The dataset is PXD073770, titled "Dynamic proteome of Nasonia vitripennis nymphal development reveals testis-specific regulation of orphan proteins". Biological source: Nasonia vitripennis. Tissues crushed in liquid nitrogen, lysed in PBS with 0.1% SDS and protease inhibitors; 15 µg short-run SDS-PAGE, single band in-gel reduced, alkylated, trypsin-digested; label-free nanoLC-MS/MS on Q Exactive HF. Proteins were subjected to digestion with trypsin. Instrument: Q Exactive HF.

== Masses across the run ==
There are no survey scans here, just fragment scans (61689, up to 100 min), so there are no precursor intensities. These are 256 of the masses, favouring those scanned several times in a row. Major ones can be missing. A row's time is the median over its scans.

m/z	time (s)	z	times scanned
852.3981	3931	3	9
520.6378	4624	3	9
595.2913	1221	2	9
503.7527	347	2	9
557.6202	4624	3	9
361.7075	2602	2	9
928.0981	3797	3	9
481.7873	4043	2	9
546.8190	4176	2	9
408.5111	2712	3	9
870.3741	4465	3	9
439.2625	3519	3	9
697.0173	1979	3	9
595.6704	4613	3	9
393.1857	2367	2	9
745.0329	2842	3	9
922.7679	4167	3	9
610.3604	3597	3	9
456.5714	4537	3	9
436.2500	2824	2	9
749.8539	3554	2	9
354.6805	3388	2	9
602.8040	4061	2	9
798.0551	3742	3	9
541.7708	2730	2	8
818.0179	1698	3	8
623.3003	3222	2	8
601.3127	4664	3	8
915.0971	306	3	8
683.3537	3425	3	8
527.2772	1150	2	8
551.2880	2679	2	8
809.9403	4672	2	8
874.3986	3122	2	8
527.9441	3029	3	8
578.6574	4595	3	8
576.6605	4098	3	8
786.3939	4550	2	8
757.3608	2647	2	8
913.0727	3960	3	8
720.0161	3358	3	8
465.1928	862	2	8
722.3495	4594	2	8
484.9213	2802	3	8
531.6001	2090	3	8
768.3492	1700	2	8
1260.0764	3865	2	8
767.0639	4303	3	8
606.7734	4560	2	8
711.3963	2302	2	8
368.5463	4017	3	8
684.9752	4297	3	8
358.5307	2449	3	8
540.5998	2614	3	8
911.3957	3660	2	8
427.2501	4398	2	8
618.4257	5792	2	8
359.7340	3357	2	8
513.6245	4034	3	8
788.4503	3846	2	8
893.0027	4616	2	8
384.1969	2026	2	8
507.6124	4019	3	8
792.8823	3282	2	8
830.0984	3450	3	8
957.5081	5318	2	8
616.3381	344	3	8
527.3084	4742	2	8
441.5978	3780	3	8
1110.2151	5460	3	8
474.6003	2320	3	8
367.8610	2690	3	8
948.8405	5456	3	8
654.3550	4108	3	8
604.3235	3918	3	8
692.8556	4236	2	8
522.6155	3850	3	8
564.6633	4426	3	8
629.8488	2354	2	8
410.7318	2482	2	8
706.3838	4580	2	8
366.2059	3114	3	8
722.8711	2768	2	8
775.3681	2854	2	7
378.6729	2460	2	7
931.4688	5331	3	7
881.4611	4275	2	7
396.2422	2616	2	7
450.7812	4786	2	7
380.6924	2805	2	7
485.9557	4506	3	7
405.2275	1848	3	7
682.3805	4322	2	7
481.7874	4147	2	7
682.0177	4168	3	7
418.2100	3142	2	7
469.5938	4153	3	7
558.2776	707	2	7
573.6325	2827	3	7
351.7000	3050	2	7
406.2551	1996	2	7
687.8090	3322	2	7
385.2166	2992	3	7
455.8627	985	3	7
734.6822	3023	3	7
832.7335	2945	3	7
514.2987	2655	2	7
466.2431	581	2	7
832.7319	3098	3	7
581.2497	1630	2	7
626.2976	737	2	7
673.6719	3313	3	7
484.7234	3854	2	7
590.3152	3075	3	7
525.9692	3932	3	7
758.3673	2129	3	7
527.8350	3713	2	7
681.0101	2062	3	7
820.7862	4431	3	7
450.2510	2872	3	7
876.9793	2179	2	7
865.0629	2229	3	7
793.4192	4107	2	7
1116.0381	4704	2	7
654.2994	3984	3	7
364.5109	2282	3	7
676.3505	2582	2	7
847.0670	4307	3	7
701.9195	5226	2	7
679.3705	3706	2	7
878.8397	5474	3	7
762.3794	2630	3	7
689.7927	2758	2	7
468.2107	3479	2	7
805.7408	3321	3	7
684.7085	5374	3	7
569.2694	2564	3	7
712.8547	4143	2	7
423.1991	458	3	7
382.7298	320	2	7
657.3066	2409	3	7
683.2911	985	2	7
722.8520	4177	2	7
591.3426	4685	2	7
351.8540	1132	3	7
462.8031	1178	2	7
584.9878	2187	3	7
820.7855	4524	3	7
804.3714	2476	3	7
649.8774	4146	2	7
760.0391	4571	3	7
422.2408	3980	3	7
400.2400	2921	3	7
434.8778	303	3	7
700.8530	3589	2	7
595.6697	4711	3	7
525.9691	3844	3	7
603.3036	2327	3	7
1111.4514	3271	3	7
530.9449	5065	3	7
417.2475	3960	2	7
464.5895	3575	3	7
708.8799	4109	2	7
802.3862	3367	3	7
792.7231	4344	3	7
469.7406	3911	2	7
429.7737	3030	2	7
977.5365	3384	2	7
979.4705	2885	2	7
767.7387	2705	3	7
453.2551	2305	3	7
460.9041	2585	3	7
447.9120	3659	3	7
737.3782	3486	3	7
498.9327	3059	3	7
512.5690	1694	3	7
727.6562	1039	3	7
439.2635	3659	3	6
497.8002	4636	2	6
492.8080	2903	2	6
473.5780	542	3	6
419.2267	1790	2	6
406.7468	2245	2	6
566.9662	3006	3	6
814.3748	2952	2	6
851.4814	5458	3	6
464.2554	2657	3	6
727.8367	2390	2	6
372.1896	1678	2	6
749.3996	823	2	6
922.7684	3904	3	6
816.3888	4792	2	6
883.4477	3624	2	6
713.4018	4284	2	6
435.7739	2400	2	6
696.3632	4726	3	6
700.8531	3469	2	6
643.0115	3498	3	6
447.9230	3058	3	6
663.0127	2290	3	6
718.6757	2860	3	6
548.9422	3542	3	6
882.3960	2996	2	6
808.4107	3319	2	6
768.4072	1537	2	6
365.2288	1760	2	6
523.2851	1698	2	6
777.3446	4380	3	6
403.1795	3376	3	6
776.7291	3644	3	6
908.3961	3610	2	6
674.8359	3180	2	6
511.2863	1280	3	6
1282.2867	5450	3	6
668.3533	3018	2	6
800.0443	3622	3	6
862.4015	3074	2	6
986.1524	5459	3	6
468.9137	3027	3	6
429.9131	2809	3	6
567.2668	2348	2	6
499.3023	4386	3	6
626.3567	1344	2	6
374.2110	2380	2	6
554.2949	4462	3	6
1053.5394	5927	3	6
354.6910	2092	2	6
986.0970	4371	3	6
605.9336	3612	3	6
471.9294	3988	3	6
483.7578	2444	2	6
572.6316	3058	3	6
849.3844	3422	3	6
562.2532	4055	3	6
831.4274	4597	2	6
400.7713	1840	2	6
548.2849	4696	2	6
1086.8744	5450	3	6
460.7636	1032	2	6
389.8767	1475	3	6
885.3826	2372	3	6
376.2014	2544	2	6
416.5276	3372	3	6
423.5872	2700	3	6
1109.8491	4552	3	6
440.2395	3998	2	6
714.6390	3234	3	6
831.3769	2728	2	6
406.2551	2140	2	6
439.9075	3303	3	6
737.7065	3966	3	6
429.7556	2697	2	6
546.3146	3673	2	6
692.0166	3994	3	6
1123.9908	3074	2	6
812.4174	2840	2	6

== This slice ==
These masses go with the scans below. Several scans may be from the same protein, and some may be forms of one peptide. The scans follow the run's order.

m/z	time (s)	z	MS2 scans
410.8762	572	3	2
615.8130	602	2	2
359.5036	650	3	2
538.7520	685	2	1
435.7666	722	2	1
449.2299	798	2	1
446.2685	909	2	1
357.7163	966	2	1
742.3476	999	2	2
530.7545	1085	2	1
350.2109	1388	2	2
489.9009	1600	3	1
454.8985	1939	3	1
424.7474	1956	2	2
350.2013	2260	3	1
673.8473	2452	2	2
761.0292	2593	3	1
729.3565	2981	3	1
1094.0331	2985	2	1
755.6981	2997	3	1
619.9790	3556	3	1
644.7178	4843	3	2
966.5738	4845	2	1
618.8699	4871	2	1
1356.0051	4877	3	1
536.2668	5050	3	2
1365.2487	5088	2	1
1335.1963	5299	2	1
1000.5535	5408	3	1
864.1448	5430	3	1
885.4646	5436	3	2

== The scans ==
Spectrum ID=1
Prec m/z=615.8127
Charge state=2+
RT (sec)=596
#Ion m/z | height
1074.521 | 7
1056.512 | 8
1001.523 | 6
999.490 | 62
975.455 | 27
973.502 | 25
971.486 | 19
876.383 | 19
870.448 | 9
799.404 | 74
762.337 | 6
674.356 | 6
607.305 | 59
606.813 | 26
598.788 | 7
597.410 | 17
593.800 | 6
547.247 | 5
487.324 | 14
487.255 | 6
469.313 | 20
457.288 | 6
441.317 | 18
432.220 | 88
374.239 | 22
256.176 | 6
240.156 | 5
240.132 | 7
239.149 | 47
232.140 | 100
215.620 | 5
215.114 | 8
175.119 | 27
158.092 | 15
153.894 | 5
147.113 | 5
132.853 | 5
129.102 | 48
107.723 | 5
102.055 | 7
Interpretation: VRVNNTDAEGR
Confidence in the match: confident, 99%
Other possibilities: n/a
Source protein: Cytosol aminopeptidase domain-containing protein (A0A7M7IVJ9)
Assigned peaks:
175.119 → y1
232.140 → y2
432.220 → y4
547.247 → y5
762.337 → y7
876.383 → y8
975.455 → y9
256.176 → b2
799.404 → b7
870.448 → b8
999.490 → b9
1056.512 → b10
158.092 → y1-NH3
215.114 → y2-NH3
239.149 → b2-NH3
971.486 → a9
606.813 → prec-H2O(2+)
607.305 → prec-NH3(2+)
102.055 → Imm-E

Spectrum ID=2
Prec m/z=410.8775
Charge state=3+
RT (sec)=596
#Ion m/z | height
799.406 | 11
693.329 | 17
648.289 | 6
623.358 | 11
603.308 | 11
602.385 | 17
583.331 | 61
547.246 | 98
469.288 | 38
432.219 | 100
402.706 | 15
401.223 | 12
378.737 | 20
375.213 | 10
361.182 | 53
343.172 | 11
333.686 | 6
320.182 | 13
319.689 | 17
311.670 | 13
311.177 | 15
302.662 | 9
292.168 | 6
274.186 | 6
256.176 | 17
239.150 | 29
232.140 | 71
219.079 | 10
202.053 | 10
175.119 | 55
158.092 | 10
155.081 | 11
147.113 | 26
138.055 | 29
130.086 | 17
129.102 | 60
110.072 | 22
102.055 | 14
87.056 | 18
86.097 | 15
The same neutral mass as scan 1, at another charge and at about the same time. Shared peaks include that scan's b2, b7, y1, y2, y4 and y5.
Interpretation: VRVNNTDAEGR
Confidence in the match: confident, 99%
Other possibilities: n/a
Source protein: Cytosol aminopeptidase domain-containing protein (A0A7M7IVJ9)
Assigned peaks:
175.119 → y1
232.140 → y2
361.182 → y3
432.219 → y4
547.246 → y5
648.289 → y6
256.176 → b2
469.288 → b4
583.331 → b5
292.168 → b5(2+)
799.406 → b7
158.092 → y1-NH3
343.172 → y3-H2O
239.150 → b2-NH3
333.686 → b6-H2O(2+)
87.056 → Imm-N
102.055 → Imm-E

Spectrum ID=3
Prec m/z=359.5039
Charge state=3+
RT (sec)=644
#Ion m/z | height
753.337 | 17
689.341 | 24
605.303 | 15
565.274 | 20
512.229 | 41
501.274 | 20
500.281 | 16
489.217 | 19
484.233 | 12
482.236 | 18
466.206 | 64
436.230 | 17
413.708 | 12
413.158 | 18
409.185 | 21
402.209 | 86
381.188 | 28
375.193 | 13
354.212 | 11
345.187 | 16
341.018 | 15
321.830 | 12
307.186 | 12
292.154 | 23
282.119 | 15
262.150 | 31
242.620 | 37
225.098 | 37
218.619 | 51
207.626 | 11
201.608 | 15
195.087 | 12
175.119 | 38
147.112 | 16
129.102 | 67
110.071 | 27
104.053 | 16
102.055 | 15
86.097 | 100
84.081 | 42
Interpretation: VSHGMVGM[Oxidation]SR
Confidence in the match: confident, 99%
Other possibilities: n/a
Source protein: Cytosol aminopeptidase domain-containing protein (A0A7M7IVJ9)
Assigned peaks:
175.119 → y1
262.150 → y2
409.185 → y3
466.206 → y4
565.274 → y5
753.337 → y7
489.217 → y9(2+)
381.188 → b4
512.229 → b5
345.187 → y3-CH4SO
402.209 → y4-CH4SO
501.274 → y5-CH4SO
689.341 → y7-CH4SO
484.233 → a5
282.119 → int. SHG
413.158 → int. SHGM
104.053 → Imm-M
110.071 → Imm-H

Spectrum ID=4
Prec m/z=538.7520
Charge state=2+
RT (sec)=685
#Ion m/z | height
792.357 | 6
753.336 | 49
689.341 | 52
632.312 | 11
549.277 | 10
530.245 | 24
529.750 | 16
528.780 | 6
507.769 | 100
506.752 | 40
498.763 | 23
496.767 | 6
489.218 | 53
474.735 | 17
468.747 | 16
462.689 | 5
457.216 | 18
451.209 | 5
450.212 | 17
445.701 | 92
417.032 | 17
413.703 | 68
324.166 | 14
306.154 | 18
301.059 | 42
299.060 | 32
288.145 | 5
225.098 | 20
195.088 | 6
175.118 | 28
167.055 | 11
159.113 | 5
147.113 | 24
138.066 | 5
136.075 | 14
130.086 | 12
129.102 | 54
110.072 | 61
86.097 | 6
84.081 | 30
The same neutral mass as scan 3, in a different charge state. A modification may sit on another residue here, which would move the fragments between the two sites. The peaks in common include that scan's y1, y7 and y9(2+).
Interpretation: VSHGM[Oxidation]VGMSR
Confidence in the match: confident, 99%
Other possibilities: n/a
Source protein: Cytosol aminopeptidase domain-containing protein (A0A7M7IVJ9)
Assigned peaks:
175.118 → y1
450.212 → y4
549.277 → y5
753.336 → y7
445.701 → y8(2+)
489.218 → y9(2+)
324.166 → b3
632.312 → y6-CH4SO
689.341 → y7-CH4SO
413.703 → y8-CH4SO(2+)
457.216 → y9-CH4SO(2+)
306.154 → b3-H2O
159.113 → a2
506.752 → prec-CH4SO(2+)
529.750 → prec-H2O(2+)
110.072 → Imm-H

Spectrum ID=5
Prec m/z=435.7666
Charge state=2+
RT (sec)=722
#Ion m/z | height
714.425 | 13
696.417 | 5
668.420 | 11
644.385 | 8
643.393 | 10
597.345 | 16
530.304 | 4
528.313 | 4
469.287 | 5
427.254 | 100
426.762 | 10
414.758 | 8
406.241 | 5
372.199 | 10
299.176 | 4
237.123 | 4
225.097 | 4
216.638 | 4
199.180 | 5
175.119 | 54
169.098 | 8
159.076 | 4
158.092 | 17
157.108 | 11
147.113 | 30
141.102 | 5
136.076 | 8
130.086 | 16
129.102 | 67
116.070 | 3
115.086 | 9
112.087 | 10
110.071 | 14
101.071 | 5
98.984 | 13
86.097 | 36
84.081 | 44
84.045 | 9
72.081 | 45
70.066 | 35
Interpretation: RALQAGVR
Confidence in the match: confident, 99%
Other possibilities: n/a
Source protein: Cytosol aminopeptidase domain-containing protein (A0A7M7IVJ9)
Assigned peaks:
175.119 → y1
530.304 → y5
643.393 → y6
714.425 → y7
469.287 → b4
597.345 → b6
299.176 → b6(2+)
696.417 → b7
157.108 → y1-H2O
158.092 → y1-NH3
668.420 → a7
426.762 → prec-H2O(2+)
427.254 → prec-NH3(2+)
72.081 → Imm-V
84.045 → Imm-Q-NH3
86.097 → Imm-L/I
101.071 → Imm-Q
112.087 → Imm-R-NH3

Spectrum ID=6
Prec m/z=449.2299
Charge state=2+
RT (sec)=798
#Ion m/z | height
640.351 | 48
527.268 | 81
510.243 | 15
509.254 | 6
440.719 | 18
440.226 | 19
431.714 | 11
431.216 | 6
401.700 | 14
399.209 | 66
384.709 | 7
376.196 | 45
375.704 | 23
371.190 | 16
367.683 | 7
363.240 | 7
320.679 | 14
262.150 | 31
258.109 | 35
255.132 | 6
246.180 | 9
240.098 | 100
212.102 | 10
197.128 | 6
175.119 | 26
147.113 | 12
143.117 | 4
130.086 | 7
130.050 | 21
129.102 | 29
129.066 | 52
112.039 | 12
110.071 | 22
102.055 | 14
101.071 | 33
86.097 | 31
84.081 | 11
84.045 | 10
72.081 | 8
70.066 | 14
Interpretation: [Acetyl]-SQLQHSR
Confidence in the match: confident, 99%
Other possibilities: n/a
Source protein: Histone deacetylase (A0A7M6UDB5)
Assigned peaks:
175.119 → y1
262.150 → y2
399.209 → y3
527.268 → y4
640.351 → y5
320.679 → y5(2+)
384.709 → y6(2+)
130.050 → b1
258.109 → b2
371.190 → b3
509.254 → y4-H2O
510.243 → y4-NH3
255.132 → y4-H2O(2+)
375.704 → y6-H2O(2+)
376.196 → y6-NH3(2+)
240.098 → b2-H2O
102.055 → a1
440.226 → prec-H2O(2+)
440.719 → prec-NH3(2+)
84.045 → Imm-Q-NH3
86.097 → Imm-L/I
101.071 → Imm-Q
110.071 → Imm-H

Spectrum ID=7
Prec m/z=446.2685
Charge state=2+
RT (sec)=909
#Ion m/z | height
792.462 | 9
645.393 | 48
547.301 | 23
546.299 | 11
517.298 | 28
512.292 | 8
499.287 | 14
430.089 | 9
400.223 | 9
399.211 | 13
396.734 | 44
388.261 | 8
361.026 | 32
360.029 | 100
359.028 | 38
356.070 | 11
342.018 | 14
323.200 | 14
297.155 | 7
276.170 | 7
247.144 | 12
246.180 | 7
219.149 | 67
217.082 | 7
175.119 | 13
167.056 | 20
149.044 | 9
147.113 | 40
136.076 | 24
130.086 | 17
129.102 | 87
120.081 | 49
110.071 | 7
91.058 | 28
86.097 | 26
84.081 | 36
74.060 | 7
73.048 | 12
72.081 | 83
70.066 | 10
Interpretation: VFKEAAVK
Confidence in the match: confident, 99%
Other possibilities: n/a
Source protein: Cytosol aminopeptidase domain-containing protein (A0A7M7IVJ9)
Assigned peaks:
147.113 → y1
246.180 → y2
517.298 → y5
645.393 → y6
323.200 → y6(2+)
792.462 → y7
396.734 → y7(2+)
247.144 → b2
129.102 → y1-H2O
130.086 → y1-NH3
499.287 → y5-H2O
219.149 → a2
276.170 → int. FK
72.081 → Imm-V
84.081 → Imm-K-NH3
120.081 → Imm-F

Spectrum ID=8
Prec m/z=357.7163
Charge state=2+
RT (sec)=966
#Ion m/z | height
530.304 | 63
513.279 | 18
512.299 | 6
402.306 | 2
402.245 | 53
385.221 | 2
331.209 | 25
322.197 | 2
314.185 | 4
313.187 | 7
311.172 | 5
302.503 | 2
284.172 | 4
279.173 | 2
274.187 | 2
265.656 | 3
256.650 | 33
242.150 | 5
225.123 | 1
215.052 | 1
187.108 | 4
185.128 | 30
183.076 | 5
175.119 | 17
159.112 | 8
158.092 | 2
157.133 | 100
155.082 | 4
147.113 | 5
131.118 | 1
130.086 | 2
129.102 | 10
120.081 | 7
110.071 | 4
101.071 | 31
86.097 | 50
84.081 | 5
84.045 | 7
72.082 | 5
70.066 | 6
Compared with scan 5, this peptide measures about 156.10 Da lighter. The peaks in common include scan 5's y1 and y5. Moved by the same mass: scan 5's b4 to 313.187 (b3 here).
Interpretation: ALQAGVR
Confidence in the match: confident, 99%
Other possibilities: n/a
Source protein: Cytosol aminopeptidase domain-containing protein (A0A7M7IVJ9)
Assigned peaks:
175.119 → y1
274.187 → y2
331.209 → y3
402.245 → y4
530.304 → y5
265.656 → y5(2+)
322.197 → y6(2+)
185.128 → b2
313.187 → b3
158.092 → y1-NH3
314.185 → y3-NH3
385.221 → y4-NH3
513.279 → y5-NH3
157.133 → a2
242.150 → int. LQ
72.082 → Imm-V
84.045 → Imm-Q-NH3
86.097 → Imm-L/I
101.071 → Imm-Q

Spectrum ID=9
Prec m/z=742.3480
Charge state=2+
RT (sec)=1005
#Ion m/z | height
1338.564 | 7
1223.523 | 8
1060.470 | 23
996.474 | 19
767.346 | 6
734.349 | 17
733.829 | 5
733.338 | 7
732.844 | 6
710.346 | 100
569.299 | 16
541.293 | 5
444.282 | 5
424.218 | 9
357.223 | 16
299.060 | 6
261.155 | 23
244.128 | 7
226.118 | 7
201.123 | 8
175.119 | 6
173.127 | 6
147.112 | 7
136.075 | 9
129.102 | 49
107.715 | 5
Interpretation: SIRPDNM[Oxidation]TEYNK
Confidence in the match: confident, 99%
Other possibilities: n/a
Source protein: Histone deacetylase (A0A7M6UDB5)
Assigned peaks:
147.112 → y1
261.155 → y2
424.218 → y3
201.123 → b2
357.223 → b3
569.299 → b5
1060.470 → b9
1223.523 → b10
129.102 → y1-H2O
244.128 → y2-NH3
996.474 → b9-CH4SO
173.127 → a2
710.346 → prec-CH4SO(2+)
733.338 → prec-H2O(2+)
733.829 → prec-NH3(2+)
136.075 → Imm-Y

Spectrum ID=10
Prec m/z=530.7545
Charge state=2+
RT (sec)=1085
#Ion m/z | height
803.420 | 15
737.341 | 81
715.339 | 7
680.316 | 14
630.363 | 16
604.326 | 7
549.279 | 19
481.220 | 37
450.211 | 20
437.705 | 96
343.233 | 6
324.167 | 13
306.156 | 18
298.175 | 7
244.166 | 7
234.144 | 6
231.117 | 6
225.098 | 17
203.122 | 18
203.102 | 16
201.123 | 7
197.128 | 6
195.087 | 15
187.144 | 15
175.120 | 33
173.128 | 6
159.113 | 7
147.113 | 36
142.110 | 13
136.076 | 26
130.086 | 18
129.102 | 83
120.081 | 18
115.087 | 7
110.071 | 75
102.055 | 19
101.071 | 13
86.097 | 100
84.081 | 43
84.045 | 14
Against scan 4, the neutral mass is about 15.99 Da lighter. Recurring here: scan 4's b3, y1, y4 and y5. Shifted by that mass, divided by the ion's charge: scan 4's y7 to 737.341, y8(2+) to 437.705, y9(2+) to 481.220.
Interpretation: VSHGMVGMSR
Confidence in the match: confident, 99%
Other possibilities: n/a
Source protein: Cytosol aminopeptidase domain-containing protein (A0A7M7IVJ9)
Assigned peaks:
175.120 → y1
450.211 → y4
549.279 → y5
680.316 → y6
737.341 → y7
437.705 → y8(2+)
481.220 → y9(2+)
324.167 → b3
306.156 → b6(2+)
159.113 → a2
195.087 → int. HG
203.122 → int. MV-CO
225.098 → int. SH
231.117 → int. MV
110.071 → Imm-H

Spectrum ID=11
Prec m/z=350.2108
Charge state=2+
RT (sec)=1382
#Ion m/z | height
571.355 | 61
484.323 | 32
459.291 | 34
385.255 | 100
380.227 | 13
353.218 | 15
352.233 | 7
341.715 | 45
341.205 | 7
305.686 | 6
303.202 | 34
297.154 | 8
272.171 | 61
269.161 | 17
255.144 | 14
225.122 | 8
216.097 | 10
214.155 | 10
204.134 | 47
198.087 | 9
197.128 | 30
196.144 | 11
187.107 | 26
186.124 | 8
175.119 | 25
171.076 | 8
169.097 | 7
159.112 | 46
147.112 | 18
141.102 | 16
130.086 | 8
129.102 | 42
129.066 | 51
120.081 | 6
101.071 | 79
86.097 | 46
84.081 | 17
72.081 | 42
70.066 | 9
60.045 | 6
Interpretation: GASVIPR
Confidence in the match: confident, 99%
Other possibilities: n/a
Source protein: Cytosol aminopeptidase domain-containing protein (A0A7M7IVJ9)
Assigned peaks:
175.119 → y1
272.171 → y2
385.255 → y3
484.323 → y4
571.355 → y5
129.066 → b2
216.097 → b3
255.144 → y2-NH3
198.087 → b3-H2O
297.154 → b4-H2O
101.071 → a2
341.205 → prec-H2O(2+)
159.112 → int. SV-CO
169.097 → int. SV-H2O
187.107 → int. SV
60.045 → Imm-S
70.066 → Imm-P
72.081 → Imm-V
86.097 → Imm-L/I

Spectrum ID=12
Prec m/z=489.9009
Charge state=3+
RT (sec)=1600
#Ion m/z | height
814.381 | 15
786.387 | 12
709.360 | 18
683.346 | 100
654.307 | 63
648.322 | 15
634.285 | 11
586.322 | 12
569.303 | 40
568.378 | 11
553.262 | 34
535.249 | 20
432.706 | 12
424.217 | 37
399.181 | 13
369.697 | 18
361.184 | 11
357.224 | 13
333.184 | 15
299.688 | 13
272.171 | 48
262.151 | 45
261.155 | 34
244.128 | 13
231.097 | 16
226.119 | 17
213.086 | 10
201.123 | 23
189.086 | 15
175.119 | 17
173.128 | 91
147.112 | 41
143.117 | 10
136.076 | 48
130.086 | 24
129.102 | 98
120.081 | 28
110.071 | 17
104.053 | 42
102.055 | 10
Relative to scan 9, this peptide measures about 16.00 Da lighter. Shared peaks include that scan's b2, b3, b5, y1, y2 and y3.
Interpretation: SIRPDNMTEYNK
Confidence in the match: confident, 99%
Other possibilities: n/a
Source protein: Histone deacetylase (A0A7M6UDB5)
Assigned peaks:
147.112 → y1
261.155 → y2
424.217 → y3
553.262 → y4
654.307 → y5
634.285 → y10(2+)
201.123 → b2
357.224 → b3
569.303 → b5
683.346 → b6
814.381 → b7
129.102 → y1-H2O
130.086 → y1-NH3
244.128 → y2-NH3
535.249 → y4-H2O
399.181 → b7-NH3(2+)
173.128 → a2
786.387 → a7
213.086 → int. PD
231.097 → int. TE
102.055 → Imm-E
104.053 → Imm-M
136.076 → Imm-Y

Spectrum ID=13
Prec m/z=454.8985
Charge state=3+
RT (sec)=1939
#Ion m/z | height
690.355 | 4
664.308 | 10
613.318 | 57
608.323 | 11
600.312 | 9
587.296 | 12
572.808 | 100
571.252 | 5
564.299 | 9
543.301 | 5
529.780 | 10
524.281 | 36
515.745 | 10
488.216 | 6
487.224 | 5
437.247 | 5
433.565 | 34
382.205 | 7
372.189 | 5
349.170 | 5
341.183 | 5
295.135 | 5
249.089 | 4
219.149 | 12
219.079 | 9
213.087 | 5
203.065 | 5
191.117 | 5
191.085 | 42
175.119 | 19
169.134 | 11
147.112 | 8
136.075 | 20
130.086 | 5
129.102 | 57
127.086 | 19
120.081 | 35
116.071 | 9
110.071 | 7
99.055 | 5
Interpretation: M[Oxidation]APPRVEEYVR
Confidence in the match: confident, 99%
Other possibilities: n/a
Source protein: Cytosol aminopeptidase domain-containing protein (A0A7M7IVJ9)
Assigned peaks:
175.119 → y1
437.247 → y3
524.281 → y8(2+)
572.808 → y9(2+)
382.205 → y9(3+)
608.323 → y10(2+)
219.079 → b2
564.299 → y9-NH3(2+)
191.085 → a2
433.565 → prec-CH4SO(3+)
136.075 → Imm-Y

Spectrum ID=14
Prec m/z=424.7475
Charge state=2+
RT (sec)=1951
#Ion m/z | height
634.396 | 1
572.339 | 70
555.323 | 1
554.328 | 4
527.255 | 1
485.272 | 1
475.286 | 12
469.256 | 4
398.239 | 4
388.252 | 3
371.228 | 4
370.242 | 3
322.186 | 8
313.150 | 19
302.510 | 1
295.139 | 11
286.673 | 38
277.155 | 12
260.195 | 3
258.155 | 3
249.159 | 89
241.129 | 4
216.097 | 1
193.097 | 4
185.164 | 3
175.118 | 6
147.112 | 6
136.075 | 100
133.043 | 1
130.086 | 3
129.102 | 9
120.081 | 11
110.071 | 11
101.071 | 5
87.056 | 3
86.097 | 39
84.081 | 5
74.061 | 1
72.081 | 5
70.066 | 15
Interpretation: YLPSQLK
Confidence in the match: confident, 99%
Other possibilities: n/a
Source protein: Cytosol aminopeptidase domain-containing protein (A0A7M7IVJ9)
Assigned peaks:
147.112 → y1
260.195 → y2
388.252 → y3
475.286 → y4
572.339 → y5
286.673 → y5(2+)
277.155 → b2
129.102 → y1-H2O
130.086 → y1-NH3
370.242 → y3-H2O
371.228 → y3-NH3
554.328 → y5-H2O
249.159 → a2
216.097 → int. SQ
295.139 → int. PSQ-H2O
313.150 → int. PSQ
70.066 → Imm-P
84.081 → Imm-K-NH3
86.097 → Imm-L/I
101.071 → Imm-Q
136.075 → Imm-Y

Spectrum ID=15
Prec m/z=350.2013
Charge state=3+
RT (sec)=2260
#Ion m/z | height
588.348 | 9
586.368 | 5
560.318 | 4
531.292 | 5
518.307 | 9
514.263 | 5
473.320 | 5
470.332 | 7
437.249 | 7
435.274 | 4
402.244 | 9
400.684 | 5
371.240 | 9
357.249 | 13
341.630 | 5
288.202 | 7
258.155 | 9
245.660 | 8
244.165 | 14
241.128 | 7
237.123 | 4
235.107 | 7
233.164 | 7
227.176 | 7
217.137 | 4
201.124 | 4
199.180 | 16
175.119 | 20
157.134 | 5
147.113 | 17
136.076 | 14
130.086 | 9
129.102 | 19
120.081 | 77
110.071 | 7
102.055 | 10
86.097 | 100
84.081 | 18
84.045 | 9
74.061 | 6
Interpretation: TRLFENLR
Confidence in the match: confident, 99%
Other possibilities: n/a
Source protein: Histone deacetylase (A0A7M6UDB5)
Assigned peaks:
175.119 → y1
288.202 → y2
402.244 → y3
531.292 → y4
258.155 → b2
371.240 → b3
518.307 → b4
514.263 → y4-NH3
241.128 → b2-NH3
74.061 → a1
84.045 → Imm-E-H2O
86.097 → Imm-L/I
102.055 → Imm-E
120.081 → Imm-F

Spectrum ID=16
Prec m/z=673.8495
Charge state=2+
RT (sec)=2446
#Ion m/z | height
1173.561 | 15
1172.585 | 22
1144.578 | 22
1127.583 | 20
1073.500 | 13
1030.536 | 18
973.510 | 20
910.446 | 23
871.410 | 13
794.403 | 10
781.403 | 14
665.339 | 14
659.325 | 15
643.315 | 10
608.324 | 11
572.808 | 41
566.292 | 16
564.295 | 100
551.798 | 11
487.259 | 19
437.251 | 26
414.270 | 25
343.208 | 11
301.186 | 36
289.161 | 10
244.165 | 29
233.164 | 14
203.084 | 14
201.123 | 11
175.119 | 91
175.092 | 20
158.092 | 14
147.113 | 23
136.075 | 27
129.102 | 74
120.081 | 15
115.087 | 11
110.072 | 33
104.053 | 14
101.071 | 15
Compared with scan 13, this peptide measures about 15.99 Da lighter. Shared peaks include scan 13's y1, y3, y9(2+) and y10(2+). Shifted by that mass: that scan's b2 to 203.084.
Interpretation: MAPPRVEEYVR
Confidence in the match: confident, 99%
Other possibilities: n/a
Source protein: Cytosol aminopeptidase domain-containing protein (A0A7M7IVJ9)
Assigned peaks:
175.119 → y1
437.251 → y3
566.292 → y4
794.403 → y6
572.808 → y9(2+)
608.324 → y10(2+)
203.084 → b2
781.403 → b7
910.446 → b8
1073.500 → b9
1172.585 → b10
158.092 → y1-NH3
1030.536 → y8-NH3
1127.583 → y9-NH3
564.295 → y9-NH3(2+)
175.092 → a2
1144.578 → a10
665.339 → prec-NH3(2+)
104.053 → Imm-M
136.075 → Imm-Y

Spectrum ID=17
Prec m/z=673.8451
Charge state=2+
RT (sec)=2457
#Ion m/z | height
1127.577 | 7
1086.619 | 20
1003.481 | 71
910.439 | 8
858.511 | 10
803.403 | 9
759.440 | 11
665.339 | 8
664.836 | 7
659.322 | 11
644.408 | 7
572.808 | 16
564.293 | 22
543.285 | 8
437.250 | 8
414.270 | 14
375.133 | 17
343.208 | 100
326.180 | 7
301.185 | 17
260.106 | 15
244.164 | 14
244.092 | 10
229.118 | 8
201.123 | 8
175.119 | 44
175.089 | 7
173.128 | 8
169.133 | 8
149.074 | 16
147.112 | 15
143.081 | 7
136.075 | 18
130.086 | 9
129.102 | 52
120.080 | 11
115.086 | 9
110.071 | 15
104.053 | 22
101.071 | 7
The same precursor as scan 16 and at about the same time. Shared peaks include scan 16's b8, y1, y3 and y9(2+).
Interpretation: MAPPRVEEYVR
Confidence in the match: fairly confident, 90%
Other possibilities: n/a
Source protein: Cytosol aminopeptidase domain-containing protein (A0A7M7IVJ9)
Assigned peaks:
175.119 → y1
437.250 → y3
572.808 → y9(2+)
910.439 → b8
1127.577 → y9-NH3
564.293 → y9-NH3(2+)
175.089 → a2
664.836 → prec-H2O(2+)
665.339 → prec-NH3(2+)
104.053 → Imm-M
136.075 → Imm-Y

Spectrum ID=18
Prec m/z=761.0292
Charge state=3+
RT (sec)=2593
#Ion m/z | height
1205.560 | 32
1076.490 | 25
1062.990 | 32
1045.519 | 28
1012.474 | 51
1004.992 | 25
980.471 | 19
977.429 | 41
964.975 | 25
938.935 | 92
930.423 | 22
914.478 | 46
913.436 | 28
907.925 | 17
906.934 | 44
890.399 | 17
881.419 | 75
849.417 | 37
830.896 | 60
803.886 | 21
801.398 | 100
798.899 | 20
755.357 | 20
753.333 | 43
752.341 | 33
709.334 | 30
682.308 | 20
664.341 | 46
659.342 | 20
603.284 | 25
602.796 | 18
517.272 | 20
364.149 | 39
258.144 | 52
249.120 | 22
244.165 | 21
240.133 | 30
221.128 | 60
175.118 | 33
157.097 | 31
Interpretation: GVTFDTGGNDIKVSHGM[Oxidation]VGMSR
Confidence in the match: tentative, 50%
Other possibilities: GVTFDTGGNDIKVSHGMVGM[Oxidation]SR [tentative, 45%]
Source protein: Cytosol aminopeptidase domain-containing protein (A0A7M7IVJ9)
Assigned peaks, taking the likeliest candidate:
175.118 → y1
753.333 → y7
890.399 → y8
977.429 → y9
1076.490 → y10
602.796 → y11(2+)
659.342 → y12(2+)
830.896 → y16(2+)
881.419 → y17(2+)
938.935 → y18(2+)
1012.474 → y19(2+)
1062.990 → y20(2+)
157.097 → b2
258.144 → b3
1205.560 → b12
603.284 → b12(2+)
798.899 → y16-CH4SO(2+)
849.417 → y17-CH4SO(2+)
906.934 → y18-CH4SO(2+)
930.423 → y18-NH3(2+)
980.471 → y19-CH4SO(2+)
240.133 → b3-H2O
907.925 → b18-NH3(2+)
755.357 → prec-NH3(3+)
221.128 → int. TF-CO
249.120 → int. TF
364.149 → int. TFD

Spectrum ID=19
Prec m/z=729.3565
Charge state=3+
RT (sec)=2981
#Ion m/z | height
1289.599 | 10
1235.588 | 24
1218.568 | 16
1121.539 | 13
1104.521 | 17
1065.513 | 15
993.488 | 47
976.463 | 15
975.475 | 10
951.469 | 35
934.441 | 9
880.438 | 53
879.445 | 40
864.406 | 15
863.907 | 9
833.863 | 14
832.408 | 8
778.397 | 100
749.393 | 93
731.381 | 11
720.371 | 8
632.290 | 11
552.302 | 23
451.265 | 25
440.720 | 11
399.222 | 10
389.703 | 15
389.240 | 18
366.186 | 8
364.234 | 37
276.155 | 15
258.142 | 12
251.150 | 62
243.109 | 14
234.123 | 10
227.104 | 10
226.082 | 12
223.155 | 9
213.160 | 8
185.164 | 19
Interpretation: LHISPSNMANQNTPEYLEK
Confidence in the match: confident, 99%
Other possibilities: n/a
Source protein: Histone deacetylase (A0A7M6UDB5)
Assigned peaks:
276.155 → y2
389.240 → y3
552.302 → y4
778.397 → y6
389.703 → y6(2+)
879.445 → y7
993.488 → y8
1121.539 → y9
1235.588 → y10
251.150 → b2
364.234 → b3
451.265 → b4
749.393 → b7
880.438 → b8
440.720 → b8(2+)
951.469 → b9
1065.513 → b10
258.142 → y2-H2O
975.475 → y8-H2O
976.463 → y8-NH3
1104.521 → y9-NH3
1218.568 → y10-NH3
731.381 → b7-H2O
934.441 → b9-NH3
1289.599 → b12-H2O
223.155 → a2
227.104 → int. PE
243.109 → int. NQ
632.290 → int. PEYLE

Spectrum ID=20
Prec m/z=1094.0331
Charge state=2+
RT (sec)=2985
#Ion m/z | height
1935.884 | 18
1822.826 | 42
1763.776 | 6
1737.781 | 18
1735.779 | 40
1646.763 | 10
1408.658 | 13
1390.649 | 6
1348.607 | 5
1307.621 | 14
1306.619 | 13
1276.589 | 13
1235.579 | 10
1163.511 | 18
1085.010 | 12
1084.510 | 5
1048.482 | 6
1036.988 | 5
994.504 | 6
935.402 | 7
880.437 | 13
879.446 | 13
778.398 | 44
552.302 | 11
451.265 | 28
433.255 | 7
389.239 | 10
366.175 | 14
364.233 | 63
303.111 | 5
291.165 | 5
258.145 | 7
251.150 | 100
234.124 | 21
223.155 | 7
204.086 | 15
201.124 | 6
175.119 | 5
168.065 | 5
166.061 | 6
Interpretation: LHISPSNMANQNTPEYLEK with an M+1 precursor
Confidence in the match: confident, 99%
Other possibilities: n/a
Source protein: Histone deacetylase (A0A7M6UDB5)
Assigned peaks:
389.239 → y3
552.302 → y4
778.398 → y6
879.446 → y7
1235.579 → y10
1306.619 → y11
1735.779 → y15
1822.826 → y16
1036.988 → y18(2+)
251.150 → b2
364.233 → b3
451.265 → b4
880.437 → b8
1307.621 → b12
1408.658 → b13
258.145 → y2-H2O
433.255 → b4-H2O
1048.482 → b10-NH3
1390.649 → b13-H2O
223.155 → a2
1085.010 → prec-NH3(2+)
201.124 → int. IS

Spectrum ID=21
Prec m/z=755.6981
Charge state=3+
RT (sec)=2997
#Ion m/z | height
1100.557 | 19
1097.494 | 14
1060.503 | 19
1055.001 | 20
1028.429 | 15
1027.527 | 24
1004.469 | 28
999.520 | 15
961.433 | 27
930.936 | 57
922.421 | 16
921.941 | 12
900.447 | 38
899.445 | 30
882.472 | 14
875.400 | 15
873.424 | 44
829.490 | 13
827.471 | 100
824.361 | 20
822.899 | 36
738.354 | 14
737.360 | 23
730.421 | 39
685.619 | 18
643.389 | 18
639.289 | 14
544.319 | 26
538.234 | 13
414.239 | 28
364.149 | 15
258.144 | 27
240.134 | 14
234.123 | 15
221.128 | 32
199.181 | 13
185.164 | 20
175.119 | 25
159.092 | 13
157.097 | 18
Interpretation: GVTFDTGGNDIKVSHGMVGMSR
Confidence in the match: fairly confident, 90%
Other possibilities: n/a
Source protein: Cytosol aminopeptidase domain-containing protein (A0A7M7IVJ9)
Assigned peaks:
175.119 → y1
961.433 → y9
1060.503 → y10
822.899 → y16(2+)
873.424 → y17(2+)
930.936 → y18(2+)
1004.469 → y19(2+)
1055.001 → y20(2+)
157.097 → b2
258.144 → b3
922.421 → y18-NH3(2+)
240.134 → b3-H2O
364.149 → int. TFD

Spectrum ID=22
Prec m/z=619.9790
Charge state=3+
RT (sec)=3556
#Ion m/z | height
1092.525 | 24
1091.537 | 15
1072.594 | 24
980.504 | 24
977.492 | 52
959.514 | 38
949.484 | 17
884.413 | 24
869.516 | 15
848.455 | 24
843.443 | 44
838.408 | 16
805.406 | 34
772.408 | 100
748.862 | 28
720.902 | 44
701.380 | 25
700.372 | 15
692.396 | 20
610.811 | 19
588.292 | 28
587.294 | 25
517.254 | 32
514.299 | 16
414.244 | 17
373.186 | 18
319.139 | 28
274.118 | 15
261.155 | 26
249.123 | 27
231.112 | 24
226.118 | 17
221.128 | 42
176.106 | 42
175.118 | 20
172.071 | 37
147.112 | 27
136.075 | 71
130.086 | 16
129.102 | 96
Interpretation: FTLSVDSQHAPFNPAAR
Confidence in the match: fairly confident, 90%
Other possibilities: n/a
Source protein: Spondin-1 (A0A7M6UCW6)
Assigned peaks:
175.118 → y1
414.244 → y4
772.408 → y7
843.443 → y8
980.504 → y9
748.862 → y14(2+)
805.406 → y15(2+)
249.123 → b2
1091.537 → y10-NH3
231.112 → b2-H2O
221.128 → a2

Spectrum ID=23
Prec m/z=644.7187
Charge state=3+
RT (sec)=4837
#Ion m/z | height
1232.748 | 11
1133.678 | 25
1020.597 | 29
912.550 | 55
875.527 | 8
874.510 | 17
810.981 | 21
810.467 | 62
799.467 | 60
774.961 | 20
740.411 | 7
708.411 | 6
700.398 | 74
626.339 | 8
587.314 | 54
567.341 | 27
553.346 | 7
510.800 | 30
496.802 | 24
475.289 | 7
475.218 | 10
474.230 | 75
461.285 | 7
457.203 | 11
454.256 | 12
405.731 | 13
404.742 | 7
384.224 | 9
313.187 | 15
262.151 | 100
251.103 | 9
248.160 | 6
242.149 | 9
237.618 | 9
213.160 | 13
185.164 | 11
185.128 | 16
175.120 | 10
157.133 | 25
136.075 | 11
Relative to scan 8, this peptide measures about 1217.72 Da heavier. Recurring here: scan 8's b2, b3 and y1. Moved by the same mass, divided by the ion's charge: scan 8's y5(2+) to 874.510 (y16(2+) here).
Interpretation: ALQAGVRNPLLVLLPDSR
Confidence in the match: confident, 99%
Other possibilities: n/a
Source protein: Cytosol aminopeptidase domain-containing protein (A0A7M7IVJ9)
Assigned peaks:
175.120 → y1
262.151 → y2
474.230 → y4
237.618 → y4(2+)
587.314 → y5
700.398 → y6
799.467 → y7
912.550 → y8
774.961 → y14(2+)
874.510 → y16(2+)
185.128 → b2
313.187 → b3
384.224 → b4
405.731 → b8(2+)
454.256 → b9(2+)
1020.597 → b10
510.800 → b10(2+)
1133.678 → b11
567.341 → b11(2+)
1232.748 → b12
457.203 → y4-NH3
157.133 → a2
185.164 → int. LV-CO
213.160 → int. LV
242.149 → int. LQ

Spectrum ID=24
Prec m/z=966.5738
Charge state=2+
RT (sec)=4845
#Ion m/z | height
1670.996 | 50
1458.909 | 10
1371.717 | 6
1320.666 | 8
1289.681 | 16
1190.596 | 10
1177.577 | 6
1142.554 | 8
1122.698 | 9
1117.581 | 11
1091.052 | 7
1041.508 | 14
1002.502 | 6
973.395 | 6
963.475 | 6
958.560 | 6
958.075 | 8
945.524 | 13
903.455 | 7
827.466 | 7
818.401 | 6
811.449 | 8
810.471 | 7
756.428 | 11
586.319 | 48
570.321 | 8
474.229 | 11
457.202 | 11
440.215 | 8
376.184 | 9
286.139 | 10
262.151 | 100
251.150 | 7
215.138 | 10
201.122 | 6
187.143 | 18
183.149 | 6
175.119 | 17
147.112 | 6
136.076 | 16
The same neutral mass as scan 23, in a different charge state and at about the same time. The peaks in common include that scan's y1, y2 and y4.
Interpretation: ALQAGVRNPLLVLLPDSR
Confidence in the match: tentative, 60%
Other possibilities: n/a
Source protein: Cytosol aminopeptidase domain-containing protein (A0A7M7IVJ9), if the peptide is right
Assigned peaks:
175.119 → y1
262.151 → y2
474.229 → y4
1122.698 → y10
1458.909 → b14
1670.996 → b16
457.202 → y4-NH3

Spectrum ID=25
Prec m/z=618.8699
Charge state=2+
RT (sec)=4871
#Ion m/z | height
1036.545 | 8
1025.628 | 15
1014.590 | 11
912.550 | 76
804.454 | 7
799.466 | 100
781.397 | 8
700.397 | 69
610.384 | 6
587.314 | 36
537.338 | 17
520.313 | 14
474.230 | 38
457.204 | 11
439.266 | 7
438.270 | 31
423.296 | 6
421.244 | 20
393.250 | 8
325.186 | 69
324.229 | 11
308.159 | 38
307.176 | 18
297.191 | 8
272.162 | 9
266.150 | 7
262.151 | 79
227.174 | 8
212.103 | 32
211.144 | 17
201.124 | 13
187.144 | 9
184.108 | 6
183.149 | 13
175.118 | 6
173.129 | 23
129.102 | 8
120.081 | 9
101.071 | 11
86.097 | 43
Relative to scan 23, the neutral mass is about 695.41 Da lighter. The peaks in common include scan 23's y1, y2, y4, y5, y6, y7 and y8. Moved by the same mass: that scan's b10 to 325.186 (b3 here), b11 to 438.270 (b4 here), b12 to 537.338 (b5 here).
Interpretation: NPLLVLLPDSR
Confidence in the match: confident, 99%
Other possibilities: n/a
Source protein: Cytosol aminopeptidase domain-containing protein (A0A7M7IVJ9)
Assigned peaks:
175.118 → y1
262.151 → y2
474.230 → y4
587.314 → y5
700.397 → y6
799.466 → y7
912.550 → y8
1025.628 → y9
212.103 → b2
325.186 → b3
438.270 → b4
537.338 → b5
457.204 → y4-NH3
307.176 → b3-H2O
308.159 → b3-NH3
421.244 → b4-NH3
520.313 → b5-NH3
184.108 → a2
297.191 → a3
183.149 → int. PL-CO
211.144 → int. PL
227.174 → int. LL
324.229 → int. PLL
423.296 → int. PLLV
86.097 → Imm-L/I

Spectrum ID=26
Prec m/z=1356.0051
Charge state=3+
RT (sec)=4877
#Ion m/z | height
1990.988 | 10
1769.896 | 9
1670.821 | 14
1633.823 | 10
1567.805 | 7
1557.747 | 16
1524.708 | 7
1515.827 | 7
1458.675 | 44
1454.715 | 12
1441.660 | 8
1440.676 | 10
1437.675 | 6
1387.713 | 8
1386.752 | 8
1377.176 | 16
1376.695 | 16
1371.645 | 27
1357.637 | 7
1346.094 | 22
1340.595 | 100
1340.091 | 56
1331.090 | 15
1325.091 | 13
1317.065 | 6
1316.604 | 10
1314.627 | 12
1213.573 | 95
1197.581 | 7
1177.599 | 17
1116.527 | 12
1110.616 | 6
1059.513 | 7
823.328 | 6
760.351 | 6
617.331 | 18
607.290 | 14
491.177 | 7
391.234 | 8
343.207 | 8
Interpretation: YLPSQLKIETNVC[Carbamidomethyl]SPDYDGIVLVSGTPPGSEEPEPFK with an M+3 precursor
Confidence in the match: fairly confident, 90%
Other possibilities: n/a
Source protein: Cytosol aminopeptidase domain-containing protein (A0A7M7IVJ9)
Assigned peaks:
391.234 → y3
617.331 → y5
1116.527 → y10
1213.573 → y11
607.290 → y11(2+)
1314.627 → y12
1371.645 → y13
1458.675 → y14
1557.747 → y15
1670.821 → y16
1769.896 → y17
1386.752 → b12
1633.823 → b14
1440.676 → y14-H2O
1441.660 → y14-NH3
491.177 → int. PDYD

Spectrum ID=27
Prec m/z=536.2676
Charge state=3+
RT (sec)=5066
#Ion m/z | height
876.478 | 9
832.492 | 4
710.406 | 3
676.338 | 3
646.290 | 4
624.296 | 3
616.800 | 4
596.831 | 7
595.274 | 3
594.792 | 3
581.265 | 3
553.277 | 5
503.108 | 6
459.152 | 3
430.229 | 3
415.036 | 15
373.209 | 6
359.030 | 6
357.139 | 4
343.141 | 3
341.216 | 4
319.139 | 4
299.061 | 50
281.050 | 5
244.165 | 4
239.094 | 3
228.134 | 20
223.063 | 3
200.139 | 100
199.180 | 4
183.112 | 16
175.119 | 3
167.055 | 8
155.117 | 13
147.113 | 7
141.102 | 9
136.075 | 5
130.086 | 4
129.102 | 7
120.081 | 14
Interpretation: LNLC[Carbamidomethyl]QRDC[Carbamidomethyl]TWIK
Confidence in the match: fairly confident, 90%
Other possibilities: n/a
Source protein: Spondin-1 (A0A7M6UCW6)
Assigned peaks:
147.113 → y1
228.134 → b2
341.216 → b3
581.265 → b9(2+)
129.102 → y1-H2O
130.086 → y1-NH3
200.139 → a2

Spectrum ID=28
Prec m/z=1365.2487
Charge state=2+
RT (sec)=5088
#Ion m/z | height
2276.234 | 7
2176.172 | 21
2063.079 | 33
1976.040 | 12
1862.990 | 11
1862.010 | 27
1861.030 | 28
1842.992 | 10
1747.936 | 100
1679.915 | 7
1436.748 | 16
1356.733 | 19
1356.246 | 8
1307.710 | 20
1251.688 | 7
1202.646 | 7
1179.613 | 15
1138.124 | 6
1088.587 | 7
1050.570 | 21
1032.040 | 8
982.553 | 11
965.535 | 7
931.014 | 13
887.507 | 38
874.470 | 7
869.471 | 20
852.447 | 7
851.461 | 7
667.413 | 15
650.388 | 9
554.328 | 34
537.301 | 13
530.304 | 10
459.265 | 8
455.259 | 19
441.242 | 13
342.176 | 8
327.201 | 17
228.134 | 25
Interpretation: INVQVISDLPTLEKEYPLFAAVNR
Confidence in the match: confident, 99%
Other possibilities: n/a
Source protein: Cytosol aminopeptidase domain-containing protein (A0A7M7IVJ9)
Assigned peaks:
459.265 → y4
530.304 → y5
887.507 → y8
1050.570 → y9
1179.613 → y10
1307.710 → y11
1436.748 → y12
1747.936 → y15
874.470 → y15(2+)
1861.030 → y16
931.014 → y16(2+)
1976.040 → y17
2063.079 → y18
1032.040 → y18(2+)
2176.172 → y19
1088.587 → y19(2+)
1138.124 → y20(2+)
1251.688 → y22(2+)
228.134 → b2
327.201 → b3
455.259 → b4
554.328 → b5
667.413 → b6
869.471 → b8
982.553 → b9
1679.915 → b15
1842.992 → b16
537.301 → b5-NH3
650.388 → b6-NH3
851.461 → b8-H2O
852.447 → b8-NH3
965.535 → b9-NH3
1356.246 → prec-H2O(2+)
1356.733 → prec-NH3(2+)
342.176 → int. NVQ
441.242 → int. NVQV

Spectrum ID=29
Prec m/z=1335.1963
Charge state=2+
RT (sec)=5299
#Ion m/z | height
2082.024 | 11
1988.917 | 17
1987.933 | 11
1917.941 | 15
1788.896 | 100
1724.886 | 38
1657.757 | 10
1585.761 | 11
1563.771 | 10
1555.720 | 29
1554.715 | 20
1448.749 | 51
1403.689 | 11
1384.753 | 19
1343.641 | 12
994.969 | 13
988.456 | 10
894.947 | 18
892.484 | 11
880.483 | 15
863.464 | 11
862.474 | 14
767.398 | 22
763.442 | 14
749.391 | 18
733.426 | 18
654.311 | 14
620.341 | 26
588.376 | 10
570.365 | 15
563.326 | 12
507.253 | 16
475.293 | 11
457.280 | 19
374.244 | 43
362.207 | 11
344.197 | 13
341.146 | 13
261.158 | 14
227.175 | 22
Interpretation: IIFLTYEPQDPSC[Carbamidomethyl]VLETVM[Oxidation]LVGK with an M+1 precursor
Confidence in the match: fairly confident, 90%
Other possibilities: n/a
Source protein: Cytosol aminopeptidase domain-containing protein (A0A7M7IVJ9)
Assigned peaks:
563.326 → y5
763.442 → y7
892.484 → y8
1448.749 → y13
1563.771 → y14
1788.896 → y16
894.947 → y16(2+)
1917.941 → y17
227.175 → b2
374.244 → b3
588.376 → b5
880.483 → b7
1384.753 → y13-CH4SO
1724.886 → y16-CH4SO
570.365 → b5-H2O
733.426 → b6-H2O
862.474 → b7-H2O
261.158 → int. IF
341.146 → int. PQD
344.197 → int. FLT-H2O
362.207 → int. FLT
475.293 → int. IFLT

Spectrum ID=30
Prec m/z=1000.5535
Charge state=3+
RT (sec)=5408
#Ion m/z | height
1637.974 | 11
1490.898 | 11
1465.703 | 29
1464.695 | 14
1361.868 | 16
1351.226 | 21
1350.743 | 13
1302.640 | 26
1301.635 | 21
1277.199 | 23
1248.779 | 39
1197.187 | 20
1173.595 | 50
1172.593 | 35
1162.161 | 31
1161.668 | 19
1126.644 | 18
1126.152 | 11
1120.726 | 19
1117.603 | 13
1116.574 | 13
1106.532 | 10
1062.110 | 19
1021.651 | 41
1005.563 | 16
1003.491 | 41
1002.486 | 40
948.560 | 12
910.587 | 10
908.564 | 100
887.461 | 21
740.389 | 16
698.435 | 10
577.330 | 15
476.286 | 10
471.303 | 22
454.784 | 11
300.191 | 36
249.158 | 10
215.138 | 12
Interpretation: SVLFC[Carbamidomethyl]AAQIDSGLFELGAVLPINLPAKR
Confidence in the match: confident, 99%
Other possibilities: n/a
Source protein: Cytosol aminopeptidase domain-containing protein (A0A7M7IVJ9)
Assigned peaks:
471.303 → y4
698.435 → y6
908.564 → y8
454.784 → y8(2+)
1021.651 → y9
1120.726 → y10
1248.779 → y12
1361.868 → y13
1490.898 → y14
1637.974 → y15
1005.563 → y19(2+)
1062.110 → y20(2+)
1126.152 → y21(2+)
1161.668 → y22(2+)
1197.187 → y23(2+)
1277.199 → y24(2+)
1350.743 → y25(2+)
300.191 → b3
1126.644 → y21(2+)+i
1162.161 → y22(2+)+i
Probably mixed in: TLSSSTQASIEIDSLYEGIDFYTSITR (3+, m/z 999.82): b2 215.138, y4 476.286, y5 577.330, y6 740.389, y7 887.461, y8 1002.486, y10 1172.593, y11 1301.635, y12 1464.695

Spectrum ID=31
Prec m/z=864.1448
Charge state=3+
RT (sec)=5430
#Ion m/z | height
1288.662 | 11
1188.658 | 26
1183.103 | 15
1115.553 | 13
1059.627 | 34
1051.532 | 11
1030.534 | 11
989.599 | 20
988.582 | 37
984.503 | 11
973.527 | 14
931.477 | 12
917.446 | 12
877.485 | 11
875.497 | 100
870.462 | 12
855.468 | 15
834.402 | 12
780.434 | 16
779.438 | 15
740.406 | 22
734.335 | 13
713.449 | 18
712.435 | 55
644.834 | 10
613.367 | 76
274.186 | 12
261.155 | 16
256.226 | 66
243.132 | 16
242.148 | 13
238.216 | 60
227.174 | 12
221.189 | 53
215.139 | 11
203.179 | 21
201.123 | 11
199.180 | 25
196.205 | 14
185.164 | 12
Interpretation: FENTELVTLLGALEALYVPLEVR with an M+1 precursor
Confidence in the match: fairly confident, 90%
Other possibilities: n/a
Source protein: Cytosol aminopeptidase domain-containing protein (A0A7M7IVJ9)
Assigned peaks:
274.186 → y2
613.367 → y5
712.435 → y6
875.497 → y7
988.582 → y8
1059.627 → y9
1188.658 → y10
734.335 → b6
242.148 → int. LGA

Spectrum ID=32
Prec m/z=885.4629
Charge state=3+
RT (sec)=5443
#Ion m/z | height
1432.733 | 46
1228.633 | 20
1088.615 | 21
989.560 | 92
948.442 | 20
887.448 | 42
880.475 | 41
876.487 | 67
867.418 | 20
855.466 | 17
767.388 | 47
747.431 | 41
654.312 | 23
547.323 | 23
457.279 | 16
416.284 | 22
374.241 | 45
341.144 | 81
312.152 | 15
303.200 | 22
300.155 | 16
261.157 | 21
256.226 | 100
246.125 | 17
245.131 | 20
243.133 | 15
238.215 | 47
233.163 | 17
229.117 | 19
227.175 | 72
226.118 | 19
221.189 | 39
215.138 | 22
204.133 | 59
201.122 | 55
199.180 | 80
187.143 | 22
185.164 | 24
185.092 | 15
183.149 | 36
Interpretation: IIFLTYEPQDPSC[Carbamidomethyl]VLETVMLVGK with an M+2 precursor
Confidence in the match: fairly confident, 95%
Other possibilities: n/a
Source protein: Cytosol aminopeptidase domain-containing protein (A0A7M7IVJ9)
Assigned peaks:
204.133 → y2
303.200 → y3
416.284 → y4
547.323 → y5
747.431 → y7
876.487 → y8
989.560 → y9
1432.733 → y13
227.175 → b2
374.241 → b3
880.475 → b7
199.180 → a2
185.092 → int. PS
187.143 → int. LT-CO
201.122 → int. TV
215.138 → int. LT
226.118 → int. PQ
233.163 → int. IF-CO
243.133 → int. LE
245.131 → int. ML
261.157 → int. IF
341.144 → int. PQD

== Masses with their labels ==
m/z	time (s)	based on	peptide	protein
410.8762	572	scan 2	VRVNNTDAEGR	Cytosol aminopeptidase domain-containing protein (A0A7M7IVJ9)
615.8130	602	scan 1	VRVNNTDAEGR	Cytosol aminopeptidase domain-containing protein (A0A7M7IVJ9)
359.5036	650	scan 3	VSHGMVGM[Oxidation]SR	Cytosol aminopeptidase domain-containing protein (A0A7M7IVJ9)
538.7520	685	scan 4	VSHGM[Oxidation]VGMSR	Cytosol aminopeptidase domain-containing protein (A0A7M7IVJ9)
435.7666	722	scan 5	RALQAGVR	Cytosol aminopeptidase domain-containing protein (A0A7M7IVJ9)
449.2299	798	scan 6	[Acetyl]-SQLQHSR	Histone deacetylase (A0A7M6UDB5)
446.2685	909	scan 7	VFKEAAVK	Cytosol aminopeptidase domain-containing protein (A0A7M7IVJ9)
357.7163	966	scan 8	ALQAGVR	Cytosol aminopeptidase domain-containing protein (A0A7M7IVJ9)
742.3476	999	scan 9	SIRPDNM[Oxidation]TEYNK	Histone deacetylase (A0A7M6UDB5)
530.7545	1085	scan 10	VSHGMVGMSR	Cytosol aminopeptidase domain-containing protein (A0A7M7IVJ9)
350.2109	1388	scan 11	GASVIPR	Cytosol aminopeptidase domain-containing protein (A0A7M7IVJ9)
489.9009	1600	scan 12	SIRPDNMTEYNK	Histone deacetylase (A0A7M6UDB5)
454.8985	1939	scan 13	M[Oxidation]APPRVEEYVR	Cytosol aminopeptidase domain-containing protein (A0A7M7IVJ9)
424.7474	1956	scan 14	YLPSQLK	Cytosol aminopeptidase domain-containing protein (A0A7M7IVJ9)
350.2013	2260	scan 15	TRLFENLR	Histone deacetylase (A0A7M6UDB5)
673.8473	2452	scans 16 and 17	MAPPRVEEYVR	Cytosol aminopeptidase domain-containing protein (A0A7M7IVJ9)
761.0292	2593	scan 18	GVTFDTGGNDIKVSHGM[Oxidation]VGMSR (site uncertain)	Cytosol aminopeptidase domain-containing protein (A0A7M7IVJ9)
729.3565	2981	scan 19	LHISPSNMANQNTPEYLEK	Histone deacetylase (A0A7M6UDB5)
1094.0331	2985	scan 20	LHISPSNMANQNTPEYLEK with an M+1 precursor	Histone deacetylase (A0A7M6UDB5)
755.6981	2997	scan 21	GVTFDTGGNDIKVSHGMVGMSR	Cytosol aminopeptidase domain-containing protein (A0A7M7IVJ9)
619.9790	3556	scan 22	FTLSVDSQHAPFNPAAR	Spondin-1 (A0A7M6UCW6)
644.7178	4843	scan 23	ALQAGVRNPLLVLLPDSR	Cytosol aminopeptidase domain-containing protein (A0A7M7IVJ9)
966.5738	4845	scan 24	ALQAGVRNPLLVLLPDSR (uncertain)	Cytosol aminopeptidase domain-containing protein (A0A7M7IVJ9), if the peptide is right
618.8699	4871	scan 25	NPLLVLLPDSR	Cytosol aminopeptidase domain-containing protein (A0A7M7IVJ9)
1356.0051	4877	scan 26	YLPSQLKIETNVC[Carbamidomethyl]SPDYDGIVLVSGTPPGSEEPEPFK with an M+3 precursor	Cytosol aminopeptidase domain-containing protein (A0A7M7IVJ9)
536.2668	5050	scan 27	LNLC[Carbamidomethyl]QRDC[Carbamidomethyl]TWIK	Spondin-1 (A0A7M6UCW6)
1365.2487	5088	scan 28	INVQVISDLPTLEKEYPLFAAVNR	Cytosol aminopeptidase domain-containing protein (A0A7M7IVJ9)
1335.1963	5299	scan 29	IIFLTYEPQDPSC[Carbamidomethyl]VLETVM[Oxidation]LVGK with an M+1 precursor	Cytosol aminopeptidase domain-containing protein (A0A7M7IVJ9)
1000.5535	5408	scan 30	SVLFC[Carbamidomethyl]AAQIDSGLFELGAVLPINLPAKR	Cytosol aminopeptidase domain-containing protein (A0A7M7IVJ9)
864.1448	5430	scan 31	FENTELVTLLGALEALYVPLEVR with an M+1 precursor	Cytosol aminopeptidase domain-containing protein (A0A7M7IVJ9)
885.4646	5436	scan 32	IIFLTYEPQDPSC[Carbamidomethyl]VLETVMLVGK with an M+2 precursor	Cytosol aminopeptidase domain-containing protein (A0A7M7IVJ9)

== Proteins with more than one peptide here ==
- Scans 1, 2, 3, 4, 5, 7, 8, 10, 11, 13, 14, 16, 17, 18, 21, 23, 25, 26, 28, 29, 30, 31 and 32: 16 peptides of Cytosol aminopeptidase domain-containing protein (A0A7M7IVJ9). These scans cover residues 75-139, 157-164, 168-209, 261-271, 279-309, 314-358 and 413-423 of its 596 residues. Scan 24 may belong here too.
- Scans 6, 9, 12, 15, 19 and 20: 4 peptides of Histone deacetylase (A0A7M6UDB5). These scans cover residues 2-8, 78-89, 343-361 and 364-371 of its 492 residues.
- Scans 22 and 27: 2 peptides of Spondin-1 (A0A7M6UCW6). These scans cover residues 75-91 and 310-321 of its 778 residues.